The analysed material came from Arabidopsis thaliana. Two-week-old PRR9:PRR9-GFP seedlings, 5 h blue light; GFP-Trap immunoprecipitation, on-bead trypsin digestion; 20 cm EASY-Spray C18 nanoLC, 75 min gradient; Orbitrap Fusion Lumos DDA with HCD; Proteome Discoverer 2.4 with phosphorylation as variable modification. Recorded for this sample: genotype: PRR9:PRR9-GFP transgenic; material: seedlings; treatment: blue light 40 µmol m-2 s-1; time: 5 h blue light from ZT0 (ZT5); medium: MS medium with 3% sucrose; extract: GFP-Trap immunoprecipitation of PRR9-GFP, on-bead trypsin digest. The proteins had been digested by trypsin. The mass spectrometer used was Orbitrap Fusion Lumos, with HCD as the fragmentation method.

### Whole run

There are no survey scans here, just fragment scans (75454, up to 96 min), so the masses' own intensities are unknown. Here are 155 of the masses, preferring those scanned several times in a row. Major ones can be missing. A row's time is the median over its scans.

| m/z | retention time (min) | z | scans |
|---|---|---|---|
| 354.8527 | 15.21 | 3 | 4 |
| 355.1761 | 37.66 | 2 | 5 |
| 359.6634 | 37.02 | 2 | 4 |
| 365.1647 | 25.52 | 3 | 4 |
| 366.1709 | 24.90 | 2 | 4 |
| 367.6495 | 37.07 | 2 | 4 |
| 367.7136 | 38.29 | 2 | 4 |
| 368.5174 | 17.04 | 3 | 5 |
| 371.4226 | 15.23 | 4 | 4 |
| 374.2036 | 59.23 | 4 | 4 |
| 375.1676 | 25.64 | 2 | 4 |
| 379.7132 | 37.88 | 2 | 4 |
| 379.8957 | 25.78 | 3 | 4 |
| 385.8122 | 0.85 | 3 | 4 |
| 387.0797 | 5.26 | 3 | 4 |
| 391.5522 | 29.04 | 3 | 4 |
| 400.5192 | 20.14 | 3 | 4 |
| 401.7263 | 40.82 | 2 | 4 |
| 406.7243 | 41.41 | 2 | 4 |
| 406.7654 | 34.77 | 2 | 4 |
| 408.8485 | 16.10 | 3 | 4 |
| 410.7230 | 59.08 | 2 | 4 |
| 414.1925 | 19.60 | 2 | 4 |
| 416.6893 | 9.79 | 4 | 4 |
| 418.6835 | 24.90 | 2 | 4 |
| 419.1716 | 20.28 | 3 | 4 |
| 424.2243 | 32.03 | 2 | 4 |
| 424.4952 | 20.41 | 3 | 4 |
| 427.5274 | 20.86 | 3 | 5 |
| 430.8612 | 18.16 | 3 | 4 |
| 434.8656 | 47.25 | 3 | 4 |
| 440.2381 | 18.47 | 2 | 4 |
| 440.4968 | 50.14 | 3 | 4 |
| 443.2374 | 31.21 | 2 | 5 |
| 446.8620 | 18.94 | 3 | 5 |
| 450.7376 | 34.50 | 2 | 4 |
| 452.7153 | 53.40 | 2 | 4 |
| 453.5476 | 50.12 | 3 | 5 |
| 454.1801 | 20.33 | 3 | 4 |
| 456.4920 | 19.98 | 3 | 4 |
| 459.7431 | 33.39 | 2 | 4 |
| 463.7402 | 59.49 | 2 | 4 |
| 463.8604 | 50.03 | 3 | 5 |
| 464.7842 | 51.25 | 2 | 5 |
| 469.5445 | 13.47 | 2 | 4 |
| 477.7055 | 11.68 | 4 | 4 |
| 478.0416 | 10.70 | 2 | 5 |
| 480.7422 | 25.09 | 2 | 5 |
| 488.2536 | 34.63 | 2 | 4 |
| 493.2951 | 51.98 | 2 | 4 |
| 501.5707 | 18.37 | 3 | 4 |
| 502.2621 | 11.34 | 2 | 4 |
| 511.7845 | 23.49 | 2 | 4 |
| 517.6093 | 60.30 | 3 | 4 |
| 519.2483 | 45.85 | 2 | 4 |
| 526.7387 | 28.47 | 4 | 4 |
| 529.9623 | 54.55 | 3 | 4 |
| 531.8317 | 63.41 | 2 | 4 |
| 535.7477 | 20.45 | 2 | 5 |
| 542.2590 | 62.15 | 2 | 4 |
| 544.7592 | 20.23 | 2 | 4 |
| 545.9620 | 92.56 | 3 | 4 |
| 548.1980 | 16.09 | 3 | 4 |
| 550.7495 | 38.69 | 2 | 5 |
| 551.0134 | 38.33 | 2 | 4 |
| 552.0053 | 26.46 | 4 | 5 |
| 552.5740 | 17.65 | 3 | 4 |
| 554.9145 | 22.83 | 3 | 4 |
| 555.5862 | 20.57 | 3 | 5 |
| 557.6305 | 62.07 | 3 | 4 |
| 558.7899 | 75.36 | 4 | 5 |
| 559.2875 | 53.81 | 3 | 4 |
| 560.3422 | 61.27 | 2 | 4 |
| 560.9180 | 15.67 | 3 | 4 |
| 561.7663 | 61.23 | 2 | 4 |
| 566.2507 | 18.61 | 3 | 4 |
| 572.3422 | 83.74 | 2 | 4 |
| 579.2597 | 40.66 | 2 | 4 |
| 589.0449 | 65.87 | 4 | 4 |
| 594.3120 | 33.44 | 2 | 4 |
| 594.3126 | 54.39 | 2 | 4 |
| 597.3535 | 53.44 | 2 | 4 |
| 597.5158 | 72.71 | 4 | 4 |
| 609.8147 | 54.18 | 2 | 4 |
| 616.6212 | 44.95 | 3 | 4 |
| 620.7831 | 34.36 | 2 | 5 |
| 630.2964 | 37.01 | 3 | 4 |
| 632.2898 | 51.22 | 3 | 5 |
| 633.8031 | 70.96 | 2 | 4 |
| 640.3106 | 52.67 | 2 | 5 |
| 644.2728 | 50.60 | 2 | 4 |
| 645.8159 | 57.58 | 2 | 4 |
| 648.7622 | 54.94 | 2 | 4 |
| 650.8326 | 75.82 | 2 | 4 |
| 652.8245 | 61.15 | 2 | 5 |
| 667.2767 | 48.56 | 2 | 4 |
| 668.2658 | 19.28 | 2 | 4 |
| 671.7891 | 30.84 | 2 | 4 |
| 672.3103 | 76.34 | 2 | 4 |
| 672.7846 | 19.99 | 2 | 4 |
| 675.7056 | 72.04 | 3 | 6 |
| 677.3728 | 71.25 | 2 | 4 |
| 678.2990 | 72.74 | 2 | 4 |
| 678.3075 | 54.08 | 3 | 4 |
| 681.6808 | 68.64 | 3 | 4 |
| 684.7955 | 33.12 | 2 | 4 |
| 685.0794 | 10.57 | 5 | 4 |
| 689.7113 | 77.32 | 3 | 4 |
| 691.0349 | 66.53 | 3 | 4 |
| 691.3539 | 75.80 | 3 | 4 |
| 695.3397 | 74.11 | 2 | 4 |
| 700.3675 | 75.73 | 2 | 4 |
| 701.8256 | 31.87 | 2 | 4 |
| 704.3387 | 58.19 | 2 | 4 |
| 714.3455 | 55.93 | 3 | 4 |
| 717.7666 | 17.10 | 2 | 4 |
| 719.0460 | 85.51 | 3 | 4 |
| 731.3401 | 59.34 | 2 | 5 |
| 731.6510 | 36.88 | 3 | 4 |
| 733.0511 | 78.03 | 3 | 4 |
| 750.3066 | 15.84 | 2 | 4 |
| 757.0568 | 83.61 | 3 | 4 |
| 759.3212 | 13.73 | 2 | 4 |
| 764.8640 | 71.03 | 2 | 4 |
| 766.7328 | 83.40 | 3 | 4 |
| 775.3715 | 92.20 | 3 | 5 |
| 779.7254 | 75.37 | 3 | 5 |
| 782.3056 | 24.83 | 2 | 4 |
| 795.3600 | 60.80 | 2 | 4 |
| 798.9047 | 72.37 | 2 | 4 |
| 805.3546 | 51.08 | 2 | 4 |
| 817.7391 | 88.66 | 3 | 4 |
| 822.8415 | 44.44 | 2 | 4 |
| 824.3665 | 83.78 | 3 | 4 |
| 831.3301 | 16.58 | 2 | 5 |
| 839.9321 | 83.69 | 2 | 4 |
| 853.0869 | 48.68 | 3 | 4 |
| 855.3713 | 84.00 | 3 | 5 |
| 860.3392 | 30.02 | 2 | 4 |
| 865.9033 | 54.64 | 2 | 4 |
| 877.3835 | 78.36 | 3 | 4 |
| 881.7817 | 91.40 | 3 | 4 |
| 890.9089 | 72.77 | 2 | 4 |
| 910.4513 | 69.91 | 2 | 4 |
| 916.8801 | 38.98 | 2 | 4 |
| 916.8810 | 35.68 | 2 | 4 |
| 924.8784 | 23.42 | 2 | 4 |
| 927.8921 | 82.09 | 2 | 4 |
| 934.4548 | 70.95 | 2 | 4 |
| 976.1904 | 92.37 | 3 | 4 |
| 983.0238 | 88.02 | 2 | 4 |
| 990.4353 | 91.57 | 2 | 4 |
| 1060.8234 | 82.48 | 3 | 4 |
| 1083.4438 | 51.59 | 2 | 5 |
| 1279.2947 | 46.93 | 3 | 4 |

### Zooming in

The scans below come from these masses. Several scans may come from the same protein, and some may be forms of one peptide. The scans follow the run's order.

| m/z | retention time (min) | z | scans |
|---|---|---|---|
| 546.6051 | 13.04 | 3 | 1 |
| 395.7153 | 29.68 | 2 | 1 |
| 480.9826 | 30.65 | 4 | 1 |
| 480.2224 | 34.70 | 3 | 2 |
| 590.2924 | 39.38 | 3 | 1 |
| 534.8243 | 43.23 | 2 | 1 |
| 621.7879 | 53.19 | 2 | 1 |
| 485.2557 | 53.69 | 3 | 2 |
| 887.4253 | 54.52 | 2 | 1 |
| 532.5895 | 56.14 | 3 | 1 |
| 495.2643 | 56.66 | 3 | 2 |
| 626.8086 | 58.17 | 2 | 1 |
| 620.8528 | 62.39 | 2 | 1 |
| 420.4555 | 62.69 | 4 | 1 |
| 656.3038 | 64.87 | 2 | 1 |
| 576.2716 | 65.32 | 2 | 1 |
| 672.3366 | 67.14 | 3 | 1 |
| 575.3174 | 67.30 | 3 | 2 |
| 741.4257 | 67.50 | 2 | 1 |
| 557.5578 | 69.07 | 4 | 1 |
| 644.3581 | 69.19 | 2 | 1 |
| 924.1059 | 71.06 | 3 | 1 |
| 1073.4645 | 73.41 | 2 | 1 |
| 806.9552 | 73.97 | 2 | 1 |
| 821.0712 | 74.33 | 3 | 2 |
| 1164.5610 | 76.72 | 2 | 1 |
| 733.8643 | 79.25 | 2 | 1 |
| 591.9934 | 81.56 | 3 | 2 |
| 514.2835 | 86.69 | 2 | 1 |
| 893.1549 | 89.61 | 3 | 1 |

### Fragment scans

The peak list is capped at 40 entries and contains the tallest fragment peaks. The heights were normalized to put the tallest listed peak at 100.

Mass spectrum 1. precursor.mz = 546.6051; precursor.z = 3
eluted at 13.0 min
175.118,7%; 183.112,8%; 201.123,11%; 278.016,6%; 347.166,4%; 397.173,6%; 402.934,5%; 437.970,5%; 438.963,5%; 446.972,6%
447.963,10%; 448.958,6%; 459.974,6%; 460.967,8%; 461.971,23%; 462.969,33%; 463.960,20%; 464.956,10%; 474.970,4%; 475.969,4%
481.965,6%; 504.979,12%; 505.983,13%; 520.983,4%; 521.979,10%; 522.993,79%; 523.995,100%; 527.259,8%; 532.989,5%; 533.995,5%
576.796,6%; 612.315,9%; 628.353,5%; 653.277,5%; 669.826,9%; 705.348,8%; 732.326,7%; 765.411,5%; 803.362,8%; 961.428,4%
Top hit: EVADAVNSSHGNGRPK [strong]
Fragment assignments: 201.123 -> a2; 397.173 -> b4-H2O; 527.259 -> y10++; 576.796 -> y11++; 612.315 -> y12++; 628.353 -> y6; 669.826 -> y13++; 705.348 -> y14++; 765.411 -> y7

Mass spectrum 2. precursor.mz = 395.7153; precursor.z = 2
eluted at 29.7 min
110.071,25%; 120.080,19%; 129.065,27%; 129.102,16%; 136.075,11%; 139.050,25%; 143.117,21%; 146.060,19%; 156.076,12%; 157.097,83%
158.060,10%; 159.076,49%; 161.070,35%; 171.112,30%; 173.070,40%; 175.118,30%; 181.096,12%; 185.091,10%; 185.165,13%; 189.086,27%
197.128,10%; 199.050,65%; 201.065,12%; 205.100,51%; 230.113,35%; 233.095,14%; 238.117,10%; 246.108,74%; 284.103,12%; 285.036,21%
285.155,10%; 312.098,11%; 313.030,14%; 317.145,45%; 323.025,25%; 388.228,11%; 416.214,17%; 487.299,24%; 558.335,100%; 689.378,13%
Top hit: TMAVNVR [very strong]
Fragment assignments: 175.118 -> y1; 205.100 -> a2; 233.095 -> b2; 285.155 -> internal AVN; 388.228 -> y3; 487.299 -> y4; 558.335 -> y5; 689.378 -> y6

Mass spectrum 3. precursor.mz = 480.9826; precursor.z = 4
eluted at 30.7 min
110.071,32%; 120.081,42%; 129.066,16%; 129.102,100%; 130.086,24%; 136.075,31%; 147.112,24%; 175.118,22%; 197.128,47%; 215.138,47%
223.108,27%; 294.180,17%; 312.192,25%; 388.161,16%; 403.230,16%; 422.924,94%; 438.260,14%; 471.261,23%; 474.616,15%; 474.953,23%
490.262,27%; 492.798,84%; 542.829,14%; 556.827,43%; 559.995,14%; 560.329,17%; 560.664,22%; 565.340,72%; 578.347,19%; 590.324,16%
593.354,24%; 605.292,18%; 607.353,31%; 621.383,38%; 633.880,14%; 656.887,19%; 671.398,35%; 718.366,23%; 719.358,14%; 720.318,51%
Top hit: SYHPDVNKDAGAEDKFK [weak]
Fragment assignments: 110.071 -> Imm-H; 120.081 -> Imm-F; 129.102 -> y1-H2O; 130.086 -> y1-NH3; 136.075 -> Imm-Y; 147.112 -> y1; 223.108 -> a2; 294.180 -> y2; 388.161 -> b3; 719.358 -> y6-H2O

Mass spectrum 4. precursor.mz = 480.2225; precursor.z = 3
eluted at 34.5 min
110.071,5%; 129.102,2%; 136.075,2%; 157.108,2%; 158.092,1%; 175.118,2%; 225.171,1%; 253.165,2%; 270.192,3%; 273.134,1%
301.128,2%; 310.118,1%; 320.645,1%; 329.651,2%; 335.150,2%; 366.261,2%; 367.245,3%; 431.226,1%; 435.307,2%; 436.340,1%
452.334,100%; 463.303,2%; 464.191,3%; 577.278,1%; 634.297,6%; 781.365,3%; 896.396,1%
Top hit: HYNKDFGIEC[Carbamidomethyl]R [very strong]
Fragment assignments: 110.071 -> Imm-H; 136.075 -> Imm-Y; 157.108 -> y1-H2O; 158.092 -> y1-NH3; 175.118 -> y1; 273.134 -> a2; 301.128 -> b2; 320.645 -> b5-H2O++; 329.651 -> b5++; 335.150 -> y2; 464.191 -> y3; 577.278 -> y4; 634.297 -> y5; 781.365 -> y6; 896.396 -> y7

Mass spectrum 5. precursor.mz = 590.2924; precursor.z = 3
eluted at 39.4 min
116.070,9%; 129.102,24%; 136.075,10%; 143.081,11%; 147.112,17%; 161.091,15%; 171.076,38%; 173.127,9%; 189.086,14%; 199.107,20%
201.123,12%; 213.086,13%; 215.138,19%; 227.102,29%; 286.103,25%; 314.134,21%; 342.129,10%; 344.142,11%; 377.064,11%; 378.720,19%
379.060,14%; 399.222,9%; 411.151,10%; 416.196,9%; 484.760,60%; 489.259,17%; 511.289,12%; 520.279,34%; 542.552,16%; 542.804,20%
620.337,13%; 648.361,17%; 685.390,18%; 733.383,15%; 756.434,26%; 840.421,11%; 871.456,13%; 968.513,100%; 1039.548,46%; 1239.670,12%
Top hit: STDPESIAPDAPRPTSK [very strong]
Fragment assignments: 129.102 -> y1-H2O; 147.112 -> y1; 161.091 -> a2; 171.076 -> b2-H2O; 173.127 -> internal SI-CO; 189.086 -> b2; 199.107 -> internal PT; 201.123 -> internal SI; 213.086 -> internal DP; 227.102 -> internal PE; 286.103 -> b3-H2O; 314.134 -> internal TDP; 342.129 -> internal DPE; 378.720 -> y7++; 484.760 -> y9++; 489.259 -> y14+++; 520.279 -> y10++; 620.337 -> y12++; 733.383 -> y14++; 756.434 -> y7; 871.456 -> y8; 968.513 -> y9; 1039.548 -> y10; 1239.670 -> y12

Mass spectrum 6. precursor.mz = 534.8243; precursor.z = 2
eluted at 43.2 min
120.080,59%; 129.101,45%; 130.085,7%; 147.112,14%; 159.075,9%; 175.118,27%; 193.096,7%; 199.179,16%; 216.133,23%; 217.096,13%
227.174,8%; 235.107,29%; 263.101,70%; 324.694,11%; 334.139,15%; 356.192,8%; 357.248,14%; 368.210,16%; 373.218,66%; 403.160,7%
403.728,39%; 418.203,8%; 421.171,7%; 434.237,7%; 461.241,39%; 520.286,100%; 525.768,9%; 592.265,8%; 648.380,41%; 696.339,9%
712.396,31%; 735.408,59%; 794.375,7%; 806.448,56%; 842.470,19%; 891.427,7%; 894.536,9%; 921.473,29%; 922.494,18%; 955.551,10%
Top hit: ILVDRDPIK [strong]
Fragment assignments: 129.101 -> y1-H2O; 130.085 -> y1-NH3; 147.112 -> y1; 199.179 -> a2; 227.174 -> b2; 357.248 -> y3; 712.396 -> b6; 842.470 -> y7; 955.551 -> y8
Probable second peptide in the scan: FDASKFPTR [z=2] - 175.118 -> y1; 263.101 -> b2; 334.139 -> b3; 373.218 -> y3; 421.171 -> b4; 520.286 -> y4; 648.380 -> y5; 735.408 -> y6; 806.448 -> y7; 921.473 -> y8

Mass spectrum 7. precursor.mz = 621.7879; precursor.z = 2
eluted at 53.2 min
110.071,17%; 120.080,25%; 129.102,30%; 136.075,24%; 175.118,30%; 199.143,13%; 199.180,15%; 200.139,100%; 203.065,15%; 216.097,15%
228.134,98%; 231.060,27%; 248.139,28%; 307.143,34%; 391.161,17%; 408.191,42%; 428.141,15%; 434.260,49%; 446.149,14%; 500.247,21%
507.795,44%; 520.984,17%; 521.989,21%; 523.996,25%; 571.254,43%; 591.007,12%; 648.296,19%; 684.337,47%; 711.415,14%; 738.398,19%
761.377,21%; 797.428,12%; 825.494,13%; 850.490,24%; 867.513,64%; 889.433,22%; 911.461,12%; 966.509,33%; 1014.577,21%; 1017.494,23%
Top hit: DDTNILYTC[Carbamidomethyl]K [very strong]
Fragment assignments: 129.102 -> y1-H2O; 136.075 -> Imm-Y; 203.065 -> a2; 231.060 -> b2; 307.143 -> y2; 391.161 -> y3-NH3; 408.191 -> y3; 428.141 -> b4-H2O; 446.149 -> b4; 571.254 -> y4; 684.337 -> y5; 797.428 -> y6; 911.461 -> y7

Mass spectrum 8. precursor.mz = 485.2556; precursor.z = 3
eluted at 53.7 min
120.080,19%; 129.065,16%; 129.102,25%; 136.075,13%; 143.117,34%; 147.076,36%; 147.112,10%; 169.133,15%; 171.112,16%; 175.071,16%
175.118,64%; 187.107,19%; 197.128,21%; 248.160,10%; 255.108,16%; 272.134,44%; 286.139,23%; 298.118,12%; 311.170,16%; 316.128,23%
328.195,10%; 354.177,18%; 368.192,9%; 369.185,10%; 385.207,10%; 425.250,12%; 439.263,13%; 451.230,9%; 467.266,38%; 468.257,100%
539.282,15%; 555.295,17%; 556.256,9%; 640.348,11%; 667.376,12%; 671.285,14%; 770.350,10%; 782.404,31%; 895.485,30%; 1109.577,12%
Top hit: SSGIDVIDKYQTK [very strong]
Fragment assignments: 129.102 -> y1-H2O; 136.075 -> Imm-Y; 147.076 -> a2; 147.112 -> y1; 175.071 -> b2; 248.160 -> y2; 286.139 -> internal GID; 385.207 -> internal GIDV; 539.282 -> y4; 555.295 -> y9++; 640.348 -> y11++; 667.376 -> y5; 782.404 -> y6; 895.485 -> y7; 1109.577 -> y9

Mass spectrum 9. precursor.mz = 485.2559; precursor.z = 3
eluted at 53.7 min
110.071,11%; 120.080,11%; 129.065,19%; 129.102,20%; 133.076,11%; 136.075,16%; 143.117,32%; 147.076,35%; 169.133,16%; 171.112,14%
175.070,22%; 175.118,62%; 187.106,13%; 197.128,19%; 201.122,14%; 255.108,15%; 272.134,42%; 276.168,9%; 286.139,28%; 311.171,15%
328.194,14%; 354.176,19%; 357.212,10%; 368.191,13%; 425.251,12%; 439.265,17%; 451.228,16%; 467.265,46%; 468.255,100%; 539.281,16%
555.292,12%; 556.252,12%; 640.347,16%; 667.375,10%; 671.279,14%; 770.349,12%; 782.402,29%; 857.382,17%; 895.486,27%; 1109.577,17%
The same precursor as scan 8 and at about the same time. Shared peaks include that scan's b2, y4, y5, y6, y7, y9, y9++ and y11++.
Top hit: SSGIDVIDKYQTK [very strong]
Fragment assignments: 129.102 -> y1-H2O; 136.075 -> Imm-Y; 147.076 -> a2; 175.070 -> b2; 286.139 -> internal GID; 357.212 -> internal IDK; 539.281 -> y4; 555.292 -> y9++; 640.347 -> y11++; 667.375 -> y5; 782.402 -> y6; 895.486 -> y7; 1109.577 -> y9

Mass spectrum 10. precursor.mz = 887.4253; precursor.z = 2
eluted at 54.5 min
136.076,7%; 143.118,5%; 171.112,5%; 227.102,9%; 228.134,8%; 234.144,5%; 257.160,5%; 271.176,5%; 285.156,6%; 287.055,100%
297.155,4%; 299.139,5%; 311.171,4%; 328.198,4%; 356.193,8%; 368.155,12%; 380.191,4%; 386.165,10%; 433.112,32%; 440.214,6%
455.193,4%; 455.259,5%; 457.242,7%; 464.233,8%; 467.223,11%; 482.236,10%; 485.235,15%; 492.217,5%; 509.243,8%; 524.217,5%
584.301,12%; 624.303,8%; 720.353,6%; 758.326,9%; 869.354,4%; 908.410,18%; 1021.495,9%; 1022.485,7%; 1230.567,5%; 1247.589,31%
Top hit: GLGAGGNPEIGMNAATESK [very strong]
Fragment assignments: 143.118 -> a2; 171.112 -> b2; 228.134 -> b3; 234.144 -> y2; 328.198 -> a5; 356.193 -> b5; 464.233 -> y4; 509.243 -> b7-H2O; 624.303 -> b8; 720.353 -> y7; 908.410 -> y9; 1021.495 -> y10; 1230.567 -> y12-NH3; 1247.589 -> y12

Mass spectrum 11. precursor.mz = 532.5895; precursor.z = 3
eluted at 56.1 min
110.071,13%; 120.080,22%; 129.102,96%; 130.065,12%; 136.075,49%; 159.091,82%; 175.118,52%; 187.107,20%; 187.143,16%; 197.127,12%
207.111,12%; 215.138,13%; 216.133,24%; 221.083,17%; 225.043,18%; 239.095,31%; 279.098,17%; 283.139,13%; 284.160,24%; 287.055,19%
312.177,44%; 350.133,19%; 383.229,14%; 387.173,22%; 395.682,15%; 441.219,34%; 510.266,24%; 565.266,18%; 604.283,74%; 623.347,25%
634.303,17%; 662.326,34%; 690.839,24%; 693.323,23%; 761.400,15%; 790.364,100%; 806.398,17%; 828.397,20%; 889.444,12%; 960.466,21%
Top hit: SKYDAAGIWYEHR [very strong]
Fragment assignments: 110.071 -> Imm-H; 136.075 -> Imm-Y; 159.091 -> Imm-W; 175.118 -> y1; 216.133 -> b2; 279.098 -> internal YD; 283.139 -> b5++; 312.177 -> y2; 350.133 -> internal YDA; 387.173 -> y5-NH3++; 395.682 -> y5++; 441.219 -> y3; 565.266 -> b5; 604.283 -> y4; 693.323 -> b7; 790.364 -> y5; 806.398 -> b8; 960.466 -> y7

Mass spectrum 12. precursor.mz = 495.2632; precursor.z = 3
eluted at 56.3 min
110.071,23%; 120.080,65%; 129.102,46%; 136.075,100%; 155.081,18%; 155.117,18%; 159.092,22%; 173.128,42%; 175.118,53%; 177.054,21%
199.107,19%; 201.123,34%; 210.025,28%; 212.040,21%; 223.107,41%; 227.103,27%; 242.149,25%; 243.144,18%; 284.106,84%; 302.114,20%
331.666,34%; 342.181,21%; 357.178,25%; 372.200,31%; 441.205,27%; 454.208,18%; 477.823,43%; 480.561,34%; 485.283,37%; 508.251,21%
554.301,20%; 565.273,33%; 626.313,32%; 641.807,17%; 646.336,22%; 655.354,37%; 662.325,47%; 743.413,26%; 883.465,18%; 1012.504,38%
Top hit: LSTAVEEVTLEHR [very strong]
Fragment assignments: 110.071 -> Imm-H; 173.128 -> a2; 175.118 -> y1; 201.123 -> b2; 554.301 -> y4; 646.336 -> b12-H2O++; 655.354 -> y5; 883.465 -> y7; 1012.504 -> y8

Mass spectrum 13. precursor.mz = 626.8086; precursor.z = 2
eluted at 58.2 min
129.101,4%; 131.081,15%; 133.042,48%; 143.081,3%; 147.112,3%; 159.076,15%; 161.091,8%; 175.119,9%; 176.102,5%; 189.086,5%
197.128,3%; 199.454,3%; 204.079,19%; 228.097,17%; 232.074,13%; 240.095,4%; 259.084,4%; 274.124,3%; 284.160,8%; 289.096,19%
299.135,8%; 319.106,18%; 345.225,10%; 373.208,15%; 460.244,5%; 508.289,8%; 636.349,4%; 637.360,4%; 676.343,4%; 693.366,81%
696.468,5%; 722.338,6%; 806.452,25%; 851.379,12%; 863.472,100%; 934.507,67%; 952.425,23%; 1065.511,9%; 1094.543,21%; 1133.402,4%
Top hit: SAC[Carbamidomethyl]AGLGQYGIR [very strong]
Fragment assignments: 131.081 -> a2; 133.042 -> Imm-C(cam); 159.076 -> b2; 175.119 -> y1; 204.079 -> internal AC[Carbamidomethyl]-CO; 232.074 -> internal AC[Carbamidomethyl]; 289.096 -> internal C[Carbamidomethyl]AG; 319.106 -> b3; 345.225 -> y3; 508.289 -> y4; 636.349 -> y5; 676.343 -> y6-NH3; 693.366 -> y6; 806.452 -> y7; 863.472 -> y8; 934.507 -> y9; 1094.543 -> y10
Probable second peptide in the scan: TSLTEDFSPEK [z=2] - 147.112 -> y1; 189.086 -> b2; 373.208 -> y3; 722.338 -> y6; 851.379 -> y7; 952.425 -> y8; 1065.511 -> y9

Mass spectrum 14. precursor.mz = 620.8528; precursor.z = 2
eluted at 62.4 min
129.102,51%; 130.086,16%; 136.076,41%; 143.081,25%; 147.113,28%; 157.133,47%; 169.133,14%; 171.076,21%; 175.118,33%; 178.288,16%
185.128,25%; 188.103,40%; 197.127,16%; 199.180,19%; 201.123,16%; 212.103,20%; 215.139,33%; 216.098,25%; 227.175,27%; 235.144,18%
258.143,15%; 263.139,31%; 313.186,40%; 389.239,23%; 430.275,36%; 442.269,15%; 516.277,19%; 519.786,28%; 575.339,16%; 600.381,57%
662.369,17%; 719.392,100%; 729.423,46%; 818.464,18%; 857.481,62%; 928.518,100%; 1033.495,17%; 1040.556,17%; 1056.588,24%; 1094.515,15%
Top hit: ALQAQEGIAALR [very strong]
Fragment assignments: 143.081 -> internal AA; 157.133 -> a2; 175.118 -> y1; 185.128 -> b2; 313.186 -> b3; 430.275 -> y4; 519.786 -> y10-H2O++; 600.381 -> y6; 729.423 -> y7; 857.481 -> y8; 928.518 -> y9

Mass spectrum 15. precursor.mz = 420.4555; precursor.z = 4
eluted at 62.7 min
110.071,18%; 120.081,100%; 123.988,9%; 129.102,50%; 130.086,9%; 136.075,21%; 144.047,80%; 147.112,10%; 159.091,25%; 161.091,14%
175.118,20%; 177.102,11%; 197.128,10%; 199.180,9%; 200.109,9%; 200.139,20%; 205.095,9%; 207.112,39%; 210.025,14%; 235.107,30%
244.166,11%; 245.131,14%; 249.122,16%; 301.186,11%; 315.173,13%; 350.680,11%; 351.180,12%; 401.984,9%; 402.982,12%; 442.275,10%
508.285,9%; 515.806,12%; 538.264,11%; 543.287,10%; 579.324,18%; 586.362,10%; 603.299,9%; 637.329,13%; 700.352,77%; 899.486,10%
Top hit: TSFEEWAKPGHFSR [strong]
Fragment assignments: 110.071 -> Imm-H; 120.081 -> Imm-F; 159.091 -> Imm-W; 161.091 -> a2; 175.118 -> y1; 350.680 -> y6++; 543.287 -> y9++; 603.299 -> y5; 700.352 -> y6; 899.486 -> y8

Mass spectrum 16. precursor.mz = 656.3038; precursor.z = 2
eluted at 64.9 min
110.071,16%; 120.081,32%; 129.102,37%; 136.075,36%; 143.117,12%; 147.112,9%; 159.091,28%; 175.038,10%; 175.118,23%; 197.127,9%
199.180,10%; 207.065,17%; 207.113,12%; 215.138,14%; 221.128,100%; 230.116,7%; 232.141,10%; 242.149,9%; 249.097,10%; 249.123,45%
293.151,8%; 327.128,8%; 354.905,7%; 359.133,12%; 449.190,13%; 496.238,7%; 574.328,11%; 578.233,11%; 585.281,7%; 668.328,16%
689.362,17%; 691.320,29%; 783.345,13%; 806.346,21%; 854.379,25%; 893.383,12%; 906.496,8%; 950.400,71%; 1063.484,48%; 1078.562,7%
Top hit: TFLGSDLENC[Carbamidomethyl]R [very strong]
Fragment assignments: 120.081 -> Imm-F; 175.118 -> y1; 221.128 -> a2; 249.123 -> b2; 449.190 -> y3; 578.233 -> y4; 691.320 -> y5; 806.346 -> y6; 893.383 -> y7; 950.400 -> y8; 1063.484 -> y9

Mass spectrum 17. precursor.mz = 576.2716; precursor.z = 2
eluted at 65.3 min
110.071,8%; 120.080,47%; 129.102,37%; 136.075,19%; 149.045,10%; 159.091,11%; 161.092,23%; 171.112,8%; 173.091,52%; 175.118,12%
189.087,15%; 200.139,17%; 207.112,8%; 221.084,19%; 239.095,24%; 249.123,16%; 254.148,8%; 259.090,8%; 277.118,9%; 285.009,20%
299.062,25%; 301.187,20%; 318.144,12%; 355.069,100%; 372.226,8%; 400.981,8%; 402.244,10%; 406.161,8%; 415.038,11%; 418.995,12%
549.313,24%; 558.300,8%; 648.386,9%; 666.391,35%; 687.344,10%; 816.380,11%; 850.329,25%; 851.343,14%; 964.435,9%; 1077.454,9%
Top hit: TSFEEWAKPG [very strong]
Fragment assignments: 120.080 -> Imm-F; 159.091 -> Imm-W; 161.092 -> a2; 173.091 -> y2; 189.087 -> b2; 301.187 -> y3; 318.144 -> b3-H2O; 372.226 -> y4; 406.161 -> internal FEE; 558.300 -> y5; 687.344 -> y6; 816.380 -> y7; 851.343 -> b7

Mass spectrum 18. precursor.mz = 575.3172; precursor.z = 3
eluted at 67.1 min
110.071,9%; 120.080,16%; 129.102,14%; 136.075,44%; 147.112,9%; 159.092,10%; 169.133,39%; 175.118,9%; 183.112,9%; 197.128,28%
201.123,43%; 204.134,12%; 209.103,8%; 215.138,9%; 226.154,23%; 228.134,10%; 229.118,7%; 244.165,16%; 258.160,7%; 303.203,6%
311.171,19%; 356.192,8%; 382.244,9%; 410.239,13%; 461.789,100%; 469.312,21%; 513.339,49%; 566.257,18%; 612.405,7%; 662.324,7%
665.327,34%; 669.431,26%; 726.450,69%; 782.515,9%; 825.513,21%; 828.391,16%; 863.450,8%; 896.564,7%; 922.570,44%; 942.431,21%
Top hit: HAIEDVYNISLPKPK [very strong]
Fragment assignments: 110.071 -> Imm-H; 129.102 -> y1-H2O; 136.075 -> Imm-Y; 147.112 -> y1; 209.103 -> b2; 226.154 -> y2-H2O; 244.165 -> y2; 469.312 -> y4; 566.257 -> b5; 665.327 -> b6; 669.431 -> y6; 782.515 -> y7; 828.391 -> b7; 896.564 -> y8; 942.431 -> b8
Probable second peptide in the scan: EVPVNVPIVGK [z=2] - 204.134 -> y2; 229.118 -> b2; 303.203 -> y3; 513.339 -> y5; 612.405 -> y6; 726.450 -> y7; 825.513 -> y8; 922.570 -> y9

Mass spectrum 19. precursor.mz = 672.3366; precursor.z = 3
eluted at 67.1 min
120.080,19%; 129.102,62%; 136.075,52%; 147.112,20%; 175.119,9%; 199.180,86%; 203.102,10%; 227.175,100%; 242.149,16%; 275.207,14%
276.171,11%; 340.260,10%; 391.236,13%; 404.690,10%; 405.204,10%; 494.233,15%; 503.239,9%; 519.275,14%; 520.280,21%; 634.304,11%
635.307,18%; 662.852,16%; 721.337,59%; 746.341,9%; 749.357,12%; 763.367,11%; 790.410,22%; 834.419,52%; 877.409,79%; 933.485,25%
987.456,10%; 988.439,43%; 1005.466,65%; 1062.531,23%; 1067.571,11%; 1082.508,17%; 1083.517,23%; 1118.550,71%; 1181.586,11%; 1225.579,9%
Top hit: FKEISNAYEVLSDDEKK [very strong]
Fragment assignments: 120.080 -> Imm-F; 129.102 -> y1-H2O; 136.075 -> Imm-Y; 147.112 -> y1; 275.207 -> y2; 276.171 -> b2; 519.275 -> y4; 634.304 -> y5; 721.337 -> y6; 749.357 -> y13++; 790.410 -> b7; 834.419 -> y7; 933.485 -> y8; 1062.531 -> y9; 1082.508 -> b9; 1181.586 -> b10

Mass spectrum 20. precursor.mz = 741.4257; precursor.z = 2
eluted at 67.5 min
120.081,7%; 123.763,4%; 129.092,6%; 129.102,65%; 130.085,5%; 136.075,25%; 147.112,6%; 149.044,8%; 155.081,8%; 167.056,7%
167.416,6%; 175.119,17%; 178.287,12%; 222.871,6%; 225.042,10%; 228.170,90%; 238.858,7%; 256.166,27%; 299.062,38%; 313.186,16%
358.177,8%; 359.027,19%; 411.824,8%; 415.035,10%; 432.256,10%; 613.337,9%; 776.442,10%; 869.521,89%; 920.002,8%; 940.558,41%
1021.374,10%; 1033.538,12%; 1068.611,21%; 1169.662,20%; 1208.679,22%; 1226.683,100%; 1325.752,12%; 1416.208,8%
Top hit: [Carbamidomethyl]-VVGTQAPVQLGSLR [moderate]
Fragment assignments: 129.102 -> a1; 175.119 -> y1; 228.170 -> a2; 256.166 -> b2; 313.186 -> b3; 432.256 -> y4; 869.521 -> y8; 940.558 -> y9; 1068.611 -> y10; 1169.662 -> y11; 1208.679 -> y12-H2O; 1226.683 -> y12; 1325.752 -> y13

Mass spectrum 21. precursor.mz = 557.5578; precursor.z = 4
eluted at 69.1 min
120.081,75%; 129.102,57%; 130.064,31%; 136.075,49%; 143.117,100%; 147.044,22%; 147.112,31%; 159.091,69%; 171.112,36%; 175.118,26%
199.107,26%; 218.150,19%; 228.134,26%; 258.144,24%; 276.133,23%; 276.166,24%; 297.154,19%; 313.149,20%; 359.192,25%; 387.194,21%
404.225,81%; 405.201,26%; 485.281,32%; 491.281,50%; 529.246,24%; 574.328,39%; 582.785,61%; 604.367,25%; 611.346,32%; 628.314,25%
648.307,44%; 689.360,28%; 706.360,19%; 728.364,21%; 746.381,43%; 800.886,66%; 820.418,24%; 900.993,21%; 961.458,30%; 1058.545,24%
Top hit: GLSGIFQLKPQPGTTASGKPDK [weak]
Fragment assignments: 120.081 -> Imm-F; 129.102 -> y1-H2O; 143.117 -> a2; 147.112 -> y1; 171.112 -> b2; 258.144 -> b3; 297.154 -> b4-H2O; 359.192 -> y3; 1058.545 -> y11

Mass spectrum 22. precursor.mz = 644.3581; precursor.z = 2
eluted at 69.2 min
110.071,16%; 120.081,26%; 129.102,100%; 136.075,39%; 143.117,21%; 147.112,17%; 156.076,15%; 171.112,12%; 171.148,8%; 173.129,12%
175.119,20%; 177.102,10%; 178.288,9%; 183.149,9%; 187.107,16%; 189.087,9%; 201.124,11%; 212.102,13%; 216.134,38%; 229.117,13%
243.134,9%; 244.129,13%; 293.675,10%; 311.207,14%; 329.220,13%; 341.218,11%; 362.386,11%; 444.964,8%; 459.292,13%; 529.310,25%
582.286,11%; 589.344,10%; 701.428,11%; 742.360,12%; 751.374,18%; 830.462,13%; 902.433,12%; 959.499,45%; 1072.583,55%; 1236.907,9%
Top hit: SKLEELEQLAK [very strong]
Fragment assignments: 129.102 -> y1-H2O; 147.112 -> y1; 201.124 -> y2-NH3; 216.134 -> b2; 311.207 -> b3-H2O; 329.220 -> b3; 459.292 -> y4; 701.428 -> y6; 830.462 -> y7; 959.499 -> y8; 1072.583 -> y9

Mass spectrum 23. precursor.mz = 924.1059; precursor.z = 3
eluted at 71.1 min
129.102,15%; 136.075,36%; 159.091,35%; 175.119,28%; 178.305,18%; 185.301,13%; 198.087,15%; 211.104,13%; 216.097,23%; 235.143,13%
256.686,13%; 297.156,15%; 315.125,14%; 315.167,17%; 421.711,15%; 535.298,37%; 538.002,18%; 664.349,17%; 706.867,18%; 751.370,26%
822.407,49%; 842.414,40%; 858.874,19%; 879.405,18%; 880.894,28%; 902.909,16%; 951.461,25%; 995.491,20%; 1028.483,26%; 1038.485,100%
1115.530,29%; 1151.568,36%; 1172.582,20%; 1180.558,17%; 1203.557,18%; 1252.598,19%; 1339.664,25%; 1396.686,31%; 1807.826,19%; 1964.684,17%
Top hit: TTRPSGNQWSSATGSTISEASEGGFVR [very strong]
Fragment assignments: 159.091 -> Imm-W; 175.119 -> y1; 421.711 -> b8++; 535.298 -> y5; 664.349 -> y6; 751.370 -> y7; 822.407 -> y8; 842.414 -> b8; 951.461 -> y9; 1028.483 -> b9; 1038.485 -> y10; 1115.530 -> b10; 1151.568 -> y11; 1252.598 -> y12; 1339.664 -> y13; 1396.686 -> y14

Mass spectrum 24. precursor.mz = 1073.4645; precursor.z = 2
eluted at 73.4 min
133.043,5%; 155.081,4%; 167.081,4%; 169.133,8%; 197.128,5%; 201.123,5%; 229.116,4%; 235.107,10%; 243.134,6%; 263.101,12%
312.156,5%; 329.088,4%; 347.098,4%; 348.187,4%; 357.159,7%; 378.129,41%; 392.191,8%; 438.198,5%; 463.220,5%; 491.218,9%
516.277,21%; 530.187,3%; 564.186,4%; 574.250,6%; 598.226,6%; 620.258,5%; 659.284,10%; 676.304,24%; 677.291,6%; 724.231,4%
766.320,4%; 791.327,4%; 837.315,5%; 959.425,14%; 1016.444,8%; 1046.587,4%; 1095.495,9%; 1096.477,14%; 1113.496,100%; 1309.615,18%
Top hit: DFDIEGC[Carbamidomethyl]PVPGPADC[Carbamidomethyl]PANSK [very strong]
Fragment assignments: 133.043 -> Imm-C(cam); 155.081 -> internal PG; 169.133 -> internal PV-CO; 197.128 -> internal PV; 201.123 -> internal DI-CO; 229.116 -> internal DI; 235.107 -> a2; 243.134 -> internal IE; 263.101 -> b2; 348.187 -> y3; 357.159 -> internal C[Carbamidomethyl]PV; 378.129 -> b3; 438.198 -> internal PGPAD; 463.220 -> a4; 491.218 -> b4; 516.277 -> y5; 598.226 -> internal PGPADC[Carbamidomethyl]; 620.258 -> b5; 659.284 -> y6-NH3; 676.304 -> y6; 791.327 -> y7; 837.315 -> b7; 959.425 -> y9; 1016.444 -> y10; 1095.495 -> y11-H2O; 1096.477 -> y11-NH3; 1113.496 -> y11; 1309.615 -> y13

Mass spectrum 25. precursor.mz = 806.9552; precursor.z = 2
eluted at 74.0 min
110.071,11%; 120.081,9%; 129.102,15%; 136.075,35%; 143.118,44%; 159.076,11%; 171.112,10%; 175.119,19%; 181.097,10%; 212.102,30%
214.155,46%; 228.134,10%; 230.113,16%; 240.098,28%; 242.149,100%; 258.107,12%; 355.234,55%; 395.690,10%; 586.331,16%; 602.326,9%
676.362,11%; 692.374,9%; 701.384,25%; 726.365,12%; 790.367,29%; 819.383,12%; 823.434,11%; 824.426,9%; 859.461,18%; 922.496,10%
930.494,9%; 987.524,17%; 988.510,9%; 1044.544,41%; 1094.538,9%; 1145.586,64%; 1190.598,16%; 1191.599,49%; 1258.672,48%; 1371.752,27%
Top hit: [Carbamidomethyl]-IAIITGGASGIGAEAVR [strong]
Fragment assignments: 143.118 -> a1; 159.076 -> internal TG; 171.112 -> b1; 175.119 -> y1; 214.155 -> a2; 228.134 -> internal GIG; 240.098 -> internal GAE-H2O; 242.149 -> b2; 258.107 -> internal GAE; 355.234 -> b3; 602.326 -> y6; 859.461 -> y9; 930.494 -> y10; 987.524 -> y11; 1044.544 -> y12; 1145.586 -> y13; 1258.672 -> y14; 1371.752 -> y15

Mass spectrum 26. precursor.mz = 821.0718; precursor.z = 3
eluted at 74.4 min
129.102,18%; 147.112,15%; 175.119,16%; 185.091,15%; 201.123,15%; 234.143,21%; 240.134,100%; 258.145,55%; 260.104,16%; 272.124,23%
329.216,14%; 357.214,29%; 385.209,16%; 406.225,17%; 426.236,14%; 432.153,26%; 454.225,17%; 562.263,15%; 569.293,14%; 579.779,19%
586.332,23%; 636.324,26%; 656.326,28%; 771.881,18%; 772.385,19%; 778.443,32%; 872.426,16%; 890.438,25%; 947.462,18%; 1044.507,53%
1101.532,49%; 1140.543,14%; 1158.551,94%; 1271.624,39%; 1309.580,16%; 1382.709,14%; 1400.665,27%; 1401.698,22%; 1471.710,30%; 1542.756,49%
Top hit: GSIVC[Carbamidomethyl]TTSIAAEIGGPGPHSYTASK [very strong]
Fragment assignments: 129.102 -> y1-H2O; 147.112 -> y1; 201.123 -> internal SI; 234.143 -> y2; 240.134 -> b3-H2O; 258.145 -> b3; 260.104 -> internal VC[Carbamidomethyl]; 272.124 -> internal AAE; 329.216 -> a4; 357.214 -> b4; 385.209 -> internal IAAE; 406.225 -> y4; 569.293 -> y5; 579.779 -> y12++; 636.324 -> y13++; 656.326 -> y6; 771.881 -> y16++; 772.385 -> y16++ 13C; 872.426 -> y8-H2O; 890.438 -> y8; 947.462 -> y9; 1044.507 -> y10; 1101.532 -> y11; 1140.543 -> y12-H2O; 1158.551 -> y12; 1271.624 -> y13; 1400.665 -> y14; 1471.710 -> y15; 1542.756 -> y16

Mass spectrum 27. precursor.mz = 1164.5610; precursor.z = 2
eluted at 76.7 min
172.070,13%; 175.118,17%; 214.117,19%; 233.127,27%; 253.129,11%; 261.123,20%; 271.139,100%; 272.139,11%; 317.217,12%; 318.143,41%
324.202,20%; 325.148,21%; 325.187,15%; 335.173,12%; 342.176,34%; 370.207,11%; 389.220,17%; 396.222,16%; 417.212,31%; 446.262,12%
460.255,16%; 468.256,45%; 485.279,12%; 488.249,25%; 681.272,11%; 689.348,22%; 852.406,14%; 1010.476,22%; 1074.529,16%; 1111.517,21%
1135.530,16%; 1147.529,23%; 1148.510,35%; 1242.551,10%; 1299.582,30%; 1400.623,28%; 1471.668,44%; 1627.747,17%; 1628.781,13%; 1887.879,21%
Top hit: VNGVAPYGVATGMTSAYNEEAVK [very strong]
Fragment assignments: 172.070 -> internal NG; 214.117 -> b2; 233.127 -> internal PY-CO; 253.129 -> b3-H2O; 261.123 -> internal PY; 271.139 -> b3; 317.217 -> y3; 318.143 -> internal PYG; 325.187 -> internal GVAP; 342.176 -> internal NGVA; 370.207 -> b4; 417.212 -> internal PYGV; 446.262 -> y4; 488.249 -> internal PYGVA; 689.348 -> y6; 852.406 -> y7; 1010.476 -> y9; 1111.517 -> y10; 1242.551 -> y11; 1299.582 -> y12; 1400.623 -> y13; 1471.668 -> y14; 1627.747 -> y16; 1887.879 -> y18

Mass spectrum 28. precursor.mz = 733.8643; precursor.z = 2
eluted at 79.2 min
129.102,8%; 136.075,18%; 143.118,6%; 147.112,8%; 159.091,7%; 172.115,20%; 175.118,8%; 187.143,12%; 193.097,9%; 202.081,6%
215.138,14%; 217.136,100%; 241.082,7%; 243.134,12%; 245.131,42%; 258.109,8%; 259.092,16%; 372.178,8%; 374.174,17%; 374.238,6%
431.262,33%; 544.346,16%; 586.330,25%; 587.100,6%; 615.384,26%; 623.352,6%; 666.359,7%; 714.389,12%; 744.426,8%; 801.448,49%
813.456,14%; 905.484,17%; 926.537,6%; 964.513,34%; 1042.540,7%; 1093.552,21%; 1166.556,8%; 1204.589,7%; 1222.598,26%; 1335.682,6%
Top hit: MLEEYGEALGNLK [very strong]
Fragment assignments: 129.102 -> y1-H2O; 136.075 -> Imm-Y; 147.112 -> y1; 215.138 -> internal LE-CO; 217.136 -> a2; 241.082 -> internal EE-H2O; 243.134 -> internal LE; 245.131 -> b2; 258.109 -> internal GEA; 259.092 -> internal EE; 372.178 -> internal LEE; 374.174 -> b3; 374.238 -> y3; 431.262 -> y4; 544.346 -> y5; 615.384 -> y6; 744.426 -> y7; 801.448 -> y8; 964.513 -> y9; 1093.552 -> y10; 1204.589 -> y11-H2O; 1222.598 -> y11; 1335.682 -> y12

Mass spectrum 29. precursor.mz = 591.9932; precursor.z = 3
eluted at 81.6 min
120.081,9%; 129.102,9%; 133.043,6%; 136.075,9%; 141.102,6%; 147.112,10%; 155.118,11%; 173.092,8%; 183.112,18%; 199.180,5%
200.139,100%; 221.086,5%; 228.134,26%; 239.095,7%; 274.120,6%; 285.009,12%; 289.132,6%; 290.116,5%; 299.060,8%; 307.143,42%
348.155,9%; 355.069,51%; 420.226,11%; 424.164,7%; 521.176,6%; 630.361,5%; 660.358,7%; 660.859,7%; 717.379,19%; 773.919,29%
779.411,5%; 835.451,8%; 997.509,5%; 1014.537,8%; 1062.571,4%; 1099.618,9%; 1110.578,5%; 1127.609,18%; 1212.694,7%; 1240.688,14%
Top hit: NILNGTVFREPIIC[Carbamidomethyl]K [very strong]
Fragment assignments: 120.081 -> Imm-F; 129.102 -> y1-H2O; 133.043 -> Imm-C(cam); 147.112 -> y1; 200.139 -> a2; 228.134 -> b2; 274.120 -> internal IC[Carbamidomethyl]; 289.132 -> y2-H2O; 290.116 -> y2-NH3; 307.143 -> y2; 420.226 -> y3; 630.361 -> y5; 660.358 -> y11++; 660.859 -> y11++ 13C; 717.379 -> y12++; 773.919 -> y13++; 1062.571 -> y8

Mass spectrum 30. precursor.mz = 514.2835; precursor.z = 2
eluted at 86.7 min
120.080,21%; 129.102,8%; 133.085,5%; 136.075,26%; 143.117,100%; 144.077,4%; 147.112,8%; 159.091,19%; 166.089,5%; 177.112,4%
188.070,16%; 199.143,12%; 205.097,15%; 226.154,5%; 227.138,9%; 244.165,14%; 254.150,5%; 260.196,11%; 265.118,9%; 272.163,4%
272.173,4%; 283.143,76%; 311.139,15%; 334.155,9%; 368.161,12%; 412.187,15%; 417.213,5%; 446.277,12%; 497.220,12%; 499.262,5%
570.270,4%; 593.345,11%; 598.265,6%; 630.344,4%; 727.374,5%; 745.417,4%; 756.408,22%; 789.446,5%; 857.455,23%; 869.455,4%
Top hit: [Carbamidomethyl]-ITYFWIK [strong]
Fragment assignments: 120.080 -> Imm-F; 129.102 -> y1-H2O; 136.075 -> Imm-Y; 143.117 -> a1; 147.112 -> y1; 159.091 -> Imm-W; 244.165 -> a2; 254.150 -> b2-H2O; 260.196 -> y2; 265.118 -> internal TY; 272.163 -> b2; 283.143 -> internal YF-CO; 311.139 -> internal YF; 334.155 -> internal FW; 412.187 -> internal TYF; 417.213 -> b3-H2O; 446.277 -> y3; 497.220 -> internal YFW; 593.345 -> y4; 598.265 -> internal TYFW; 756.408 -> y5; 857.455 -> y6

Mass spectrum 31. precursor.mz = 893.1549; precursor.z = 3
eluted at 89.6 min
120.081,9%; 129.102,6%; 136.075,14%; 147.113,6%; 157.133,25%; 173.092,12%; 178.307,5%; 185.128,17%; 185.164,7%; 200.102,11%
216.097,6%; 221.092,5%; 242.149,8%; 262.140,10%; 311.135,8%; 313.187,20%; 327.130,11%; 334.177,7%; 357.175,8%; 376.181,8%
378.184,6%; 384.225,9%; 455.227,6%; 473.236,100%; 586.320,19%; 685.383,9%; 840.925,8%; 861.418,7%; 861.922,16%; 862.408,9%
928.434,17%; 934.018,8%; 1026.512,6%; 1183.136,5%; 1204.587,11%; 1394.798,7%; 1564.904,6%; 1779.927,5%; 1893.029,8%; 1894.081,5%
Top hit: ALQAQEGIAALRDNVDTLIVIPNDK [strong]
Fragment assignments: 129.102 -> y1-H2O; 147.113 -> y1; 157.133 -> a2; 185.128 -> b2; 200.102 -> internal QA; 242.149 -> internal LQ; 262.140 -> y2; 313.187 -> b3; 327.130 -> internal PND; 376.181 -> y3; 384.225 -> b4; 455.227 -> y4-H2O; 473.236 -> y4; 586.320 -> y5; 685.383 -> y6; 934.018 -> y17++; 1183.136 -> y22++

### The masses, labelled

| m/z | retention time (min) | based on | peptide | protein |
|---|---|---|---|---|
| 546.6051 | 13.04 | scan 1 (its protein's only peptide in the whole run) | EVADAVNSSHGNGRPK | ENAP1 (rests on one peptide) |
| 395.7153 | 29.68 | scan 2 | TMAVNVR | SDR4 (or a close relative) |
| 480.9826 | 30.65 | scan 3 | SYHPDVNKDAGAEDKFK (uncertain) | a variant or close relative of DJA6, if the peptide is right |
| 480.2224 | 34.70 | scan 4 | HYNKDFGIEC[Carbamidomethyl]R | At5g28840 |
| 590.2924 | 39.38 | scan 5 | STDPESIAPDAPRPTSK | CHLD |
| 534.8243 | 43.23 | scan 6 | ILVDRDPIK | psaA |
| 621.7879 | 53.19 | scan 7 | DDTNILYTC[Carbamidomethyl]K | DJA6 |
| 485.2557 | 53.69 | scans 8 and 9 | SSGIDVIDKYQTK | TIM50 |
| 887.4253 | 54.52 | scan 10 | GLGAGGNPEIGMNAATESK | FTSZ2-2 |
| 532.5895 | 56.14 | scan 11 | SKYDAAGIWYEHR | CICDH |
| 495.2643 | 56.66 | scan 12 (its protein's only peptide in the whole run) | LSTAVEEVTLEHR | AUG3 (rests on one peptide) |
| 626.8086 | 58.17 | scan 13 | SAC[Carbamidomethyl]AGLGQYGIR | SDR4 |
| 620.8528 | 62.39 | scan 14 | ALQAQEGIAALR | FTSZ2-2 |
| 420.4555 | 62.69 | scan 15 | TSFEEWAKPGHFSR | psaA |
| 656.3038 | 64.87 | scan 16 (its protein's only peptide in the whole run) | TFLGSDLENC[Carbamidomethyl]R | OVA2 (rests on one peptide) |
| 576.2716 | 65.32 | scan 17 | TSFEEWAKPG | psaA |
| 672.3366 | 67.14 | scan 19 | FKEISNAYEVLSDDEKK | DJA6 |
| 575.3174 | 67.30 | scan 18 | HAIEDVYNISLPKPK | LSG1-1 |
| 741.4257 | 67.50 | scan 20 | [Carbamidomethyl]-VVGTQAPVQLGSLR (uncertain) | At5g28840, if the peptide is right |
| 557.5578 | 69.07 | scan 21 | GLSGIFQLKPQPGTTASGKPDK (uncertain) | hypothetical protein (A0A654EDP4), if the peptide is right |
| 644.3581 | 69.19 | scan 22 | SKLEELEQLAK | hypothetical protein (A0A654EDP4) |
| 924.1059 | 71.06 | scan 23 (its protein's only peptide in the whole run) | TTRPSGNQWSSATGSTISEASEGGFVR | non-specific serine/threonine protein kinase (A0A5S9XCI6) (rests on one peptide) |
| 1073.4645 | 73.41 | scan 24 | DFDIEGC[Carbamidomethyl]PVPGPADC[Carbamidomethyl]PANSK | XTH7 |
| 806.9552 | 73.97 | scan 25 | [Carbamidomethyl]-IAIITGGASGIGAEAVR | SDR4 (or a close relative) |
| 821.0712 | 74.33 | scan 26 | GSIVC[Carbamidomethyl]TTSIAAEIGGPGPHSYTASK | SDR4 |
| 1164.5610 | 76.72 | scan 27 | VNGVAPYGVATGMTSAYNEEAVK | SDR4 |
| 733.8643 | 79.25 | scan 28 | MLEEYGEALGNLK | SDR4 |
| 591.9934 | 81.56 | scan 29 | NILNGTVFREPIIC[Carbamidomethyl]K | CICDH |
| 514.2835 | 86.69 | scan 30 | [Carbamidomethyl]-ITYFWIK | At5g28840 |
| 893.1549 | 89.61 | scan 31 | ALQAQEGIAALRDNVDTLIVIPNDK | FTSZ2-2 |

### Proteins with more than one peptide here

- Scans 2, 13, 25, 26, 27 and 28: 6 peptides of Short-chain dehydrogenase reductase 4 (SDR4, F4J2Z7). These scans cover residues 48-64, 149-155, 175-199 and 208-255 of its 298 residues. 2 of the peptides could also come from a close relative.
- Scans 4 and 30: 2 peptides of GDP-mannose 3,5-epimerase (At5g28840, Q93VR3). These scans cover residues 187-197 and 331-337 of its 377 residues. Scan 20 may belong here too.
- Scans 6, 15 and 17: 3 peptides of Photosystem I P700 chlorophyll a apoprotein A1 (psaA, P56766). These scans cover residues 12-34 of its 750 residues.
- Scans 7 and 19: 2 peptides of Chaperone protein dnaJ A6, chloroplastic (DJA6, Q9SJZ7). These scans cover residues 127-143 and 342-351 of its 442 residues. Scan 3 may belong here too.
- Scans 10, 14 and 31: 3 peptides of Cell division protein FtsZ homolog 2-2, chloroplastic (FTSZ2-2, Q9LXJ0). These scans cover residues 173-191 and 249-273 of its 473 residues.
- Scans 11 and 29: 2 peptides of Cytosolic isocitrate dehydrogenase [NADP] (CICDH, Q9SRZ6). These scans cover residues 103-117 and 237-249 of its 410 residues.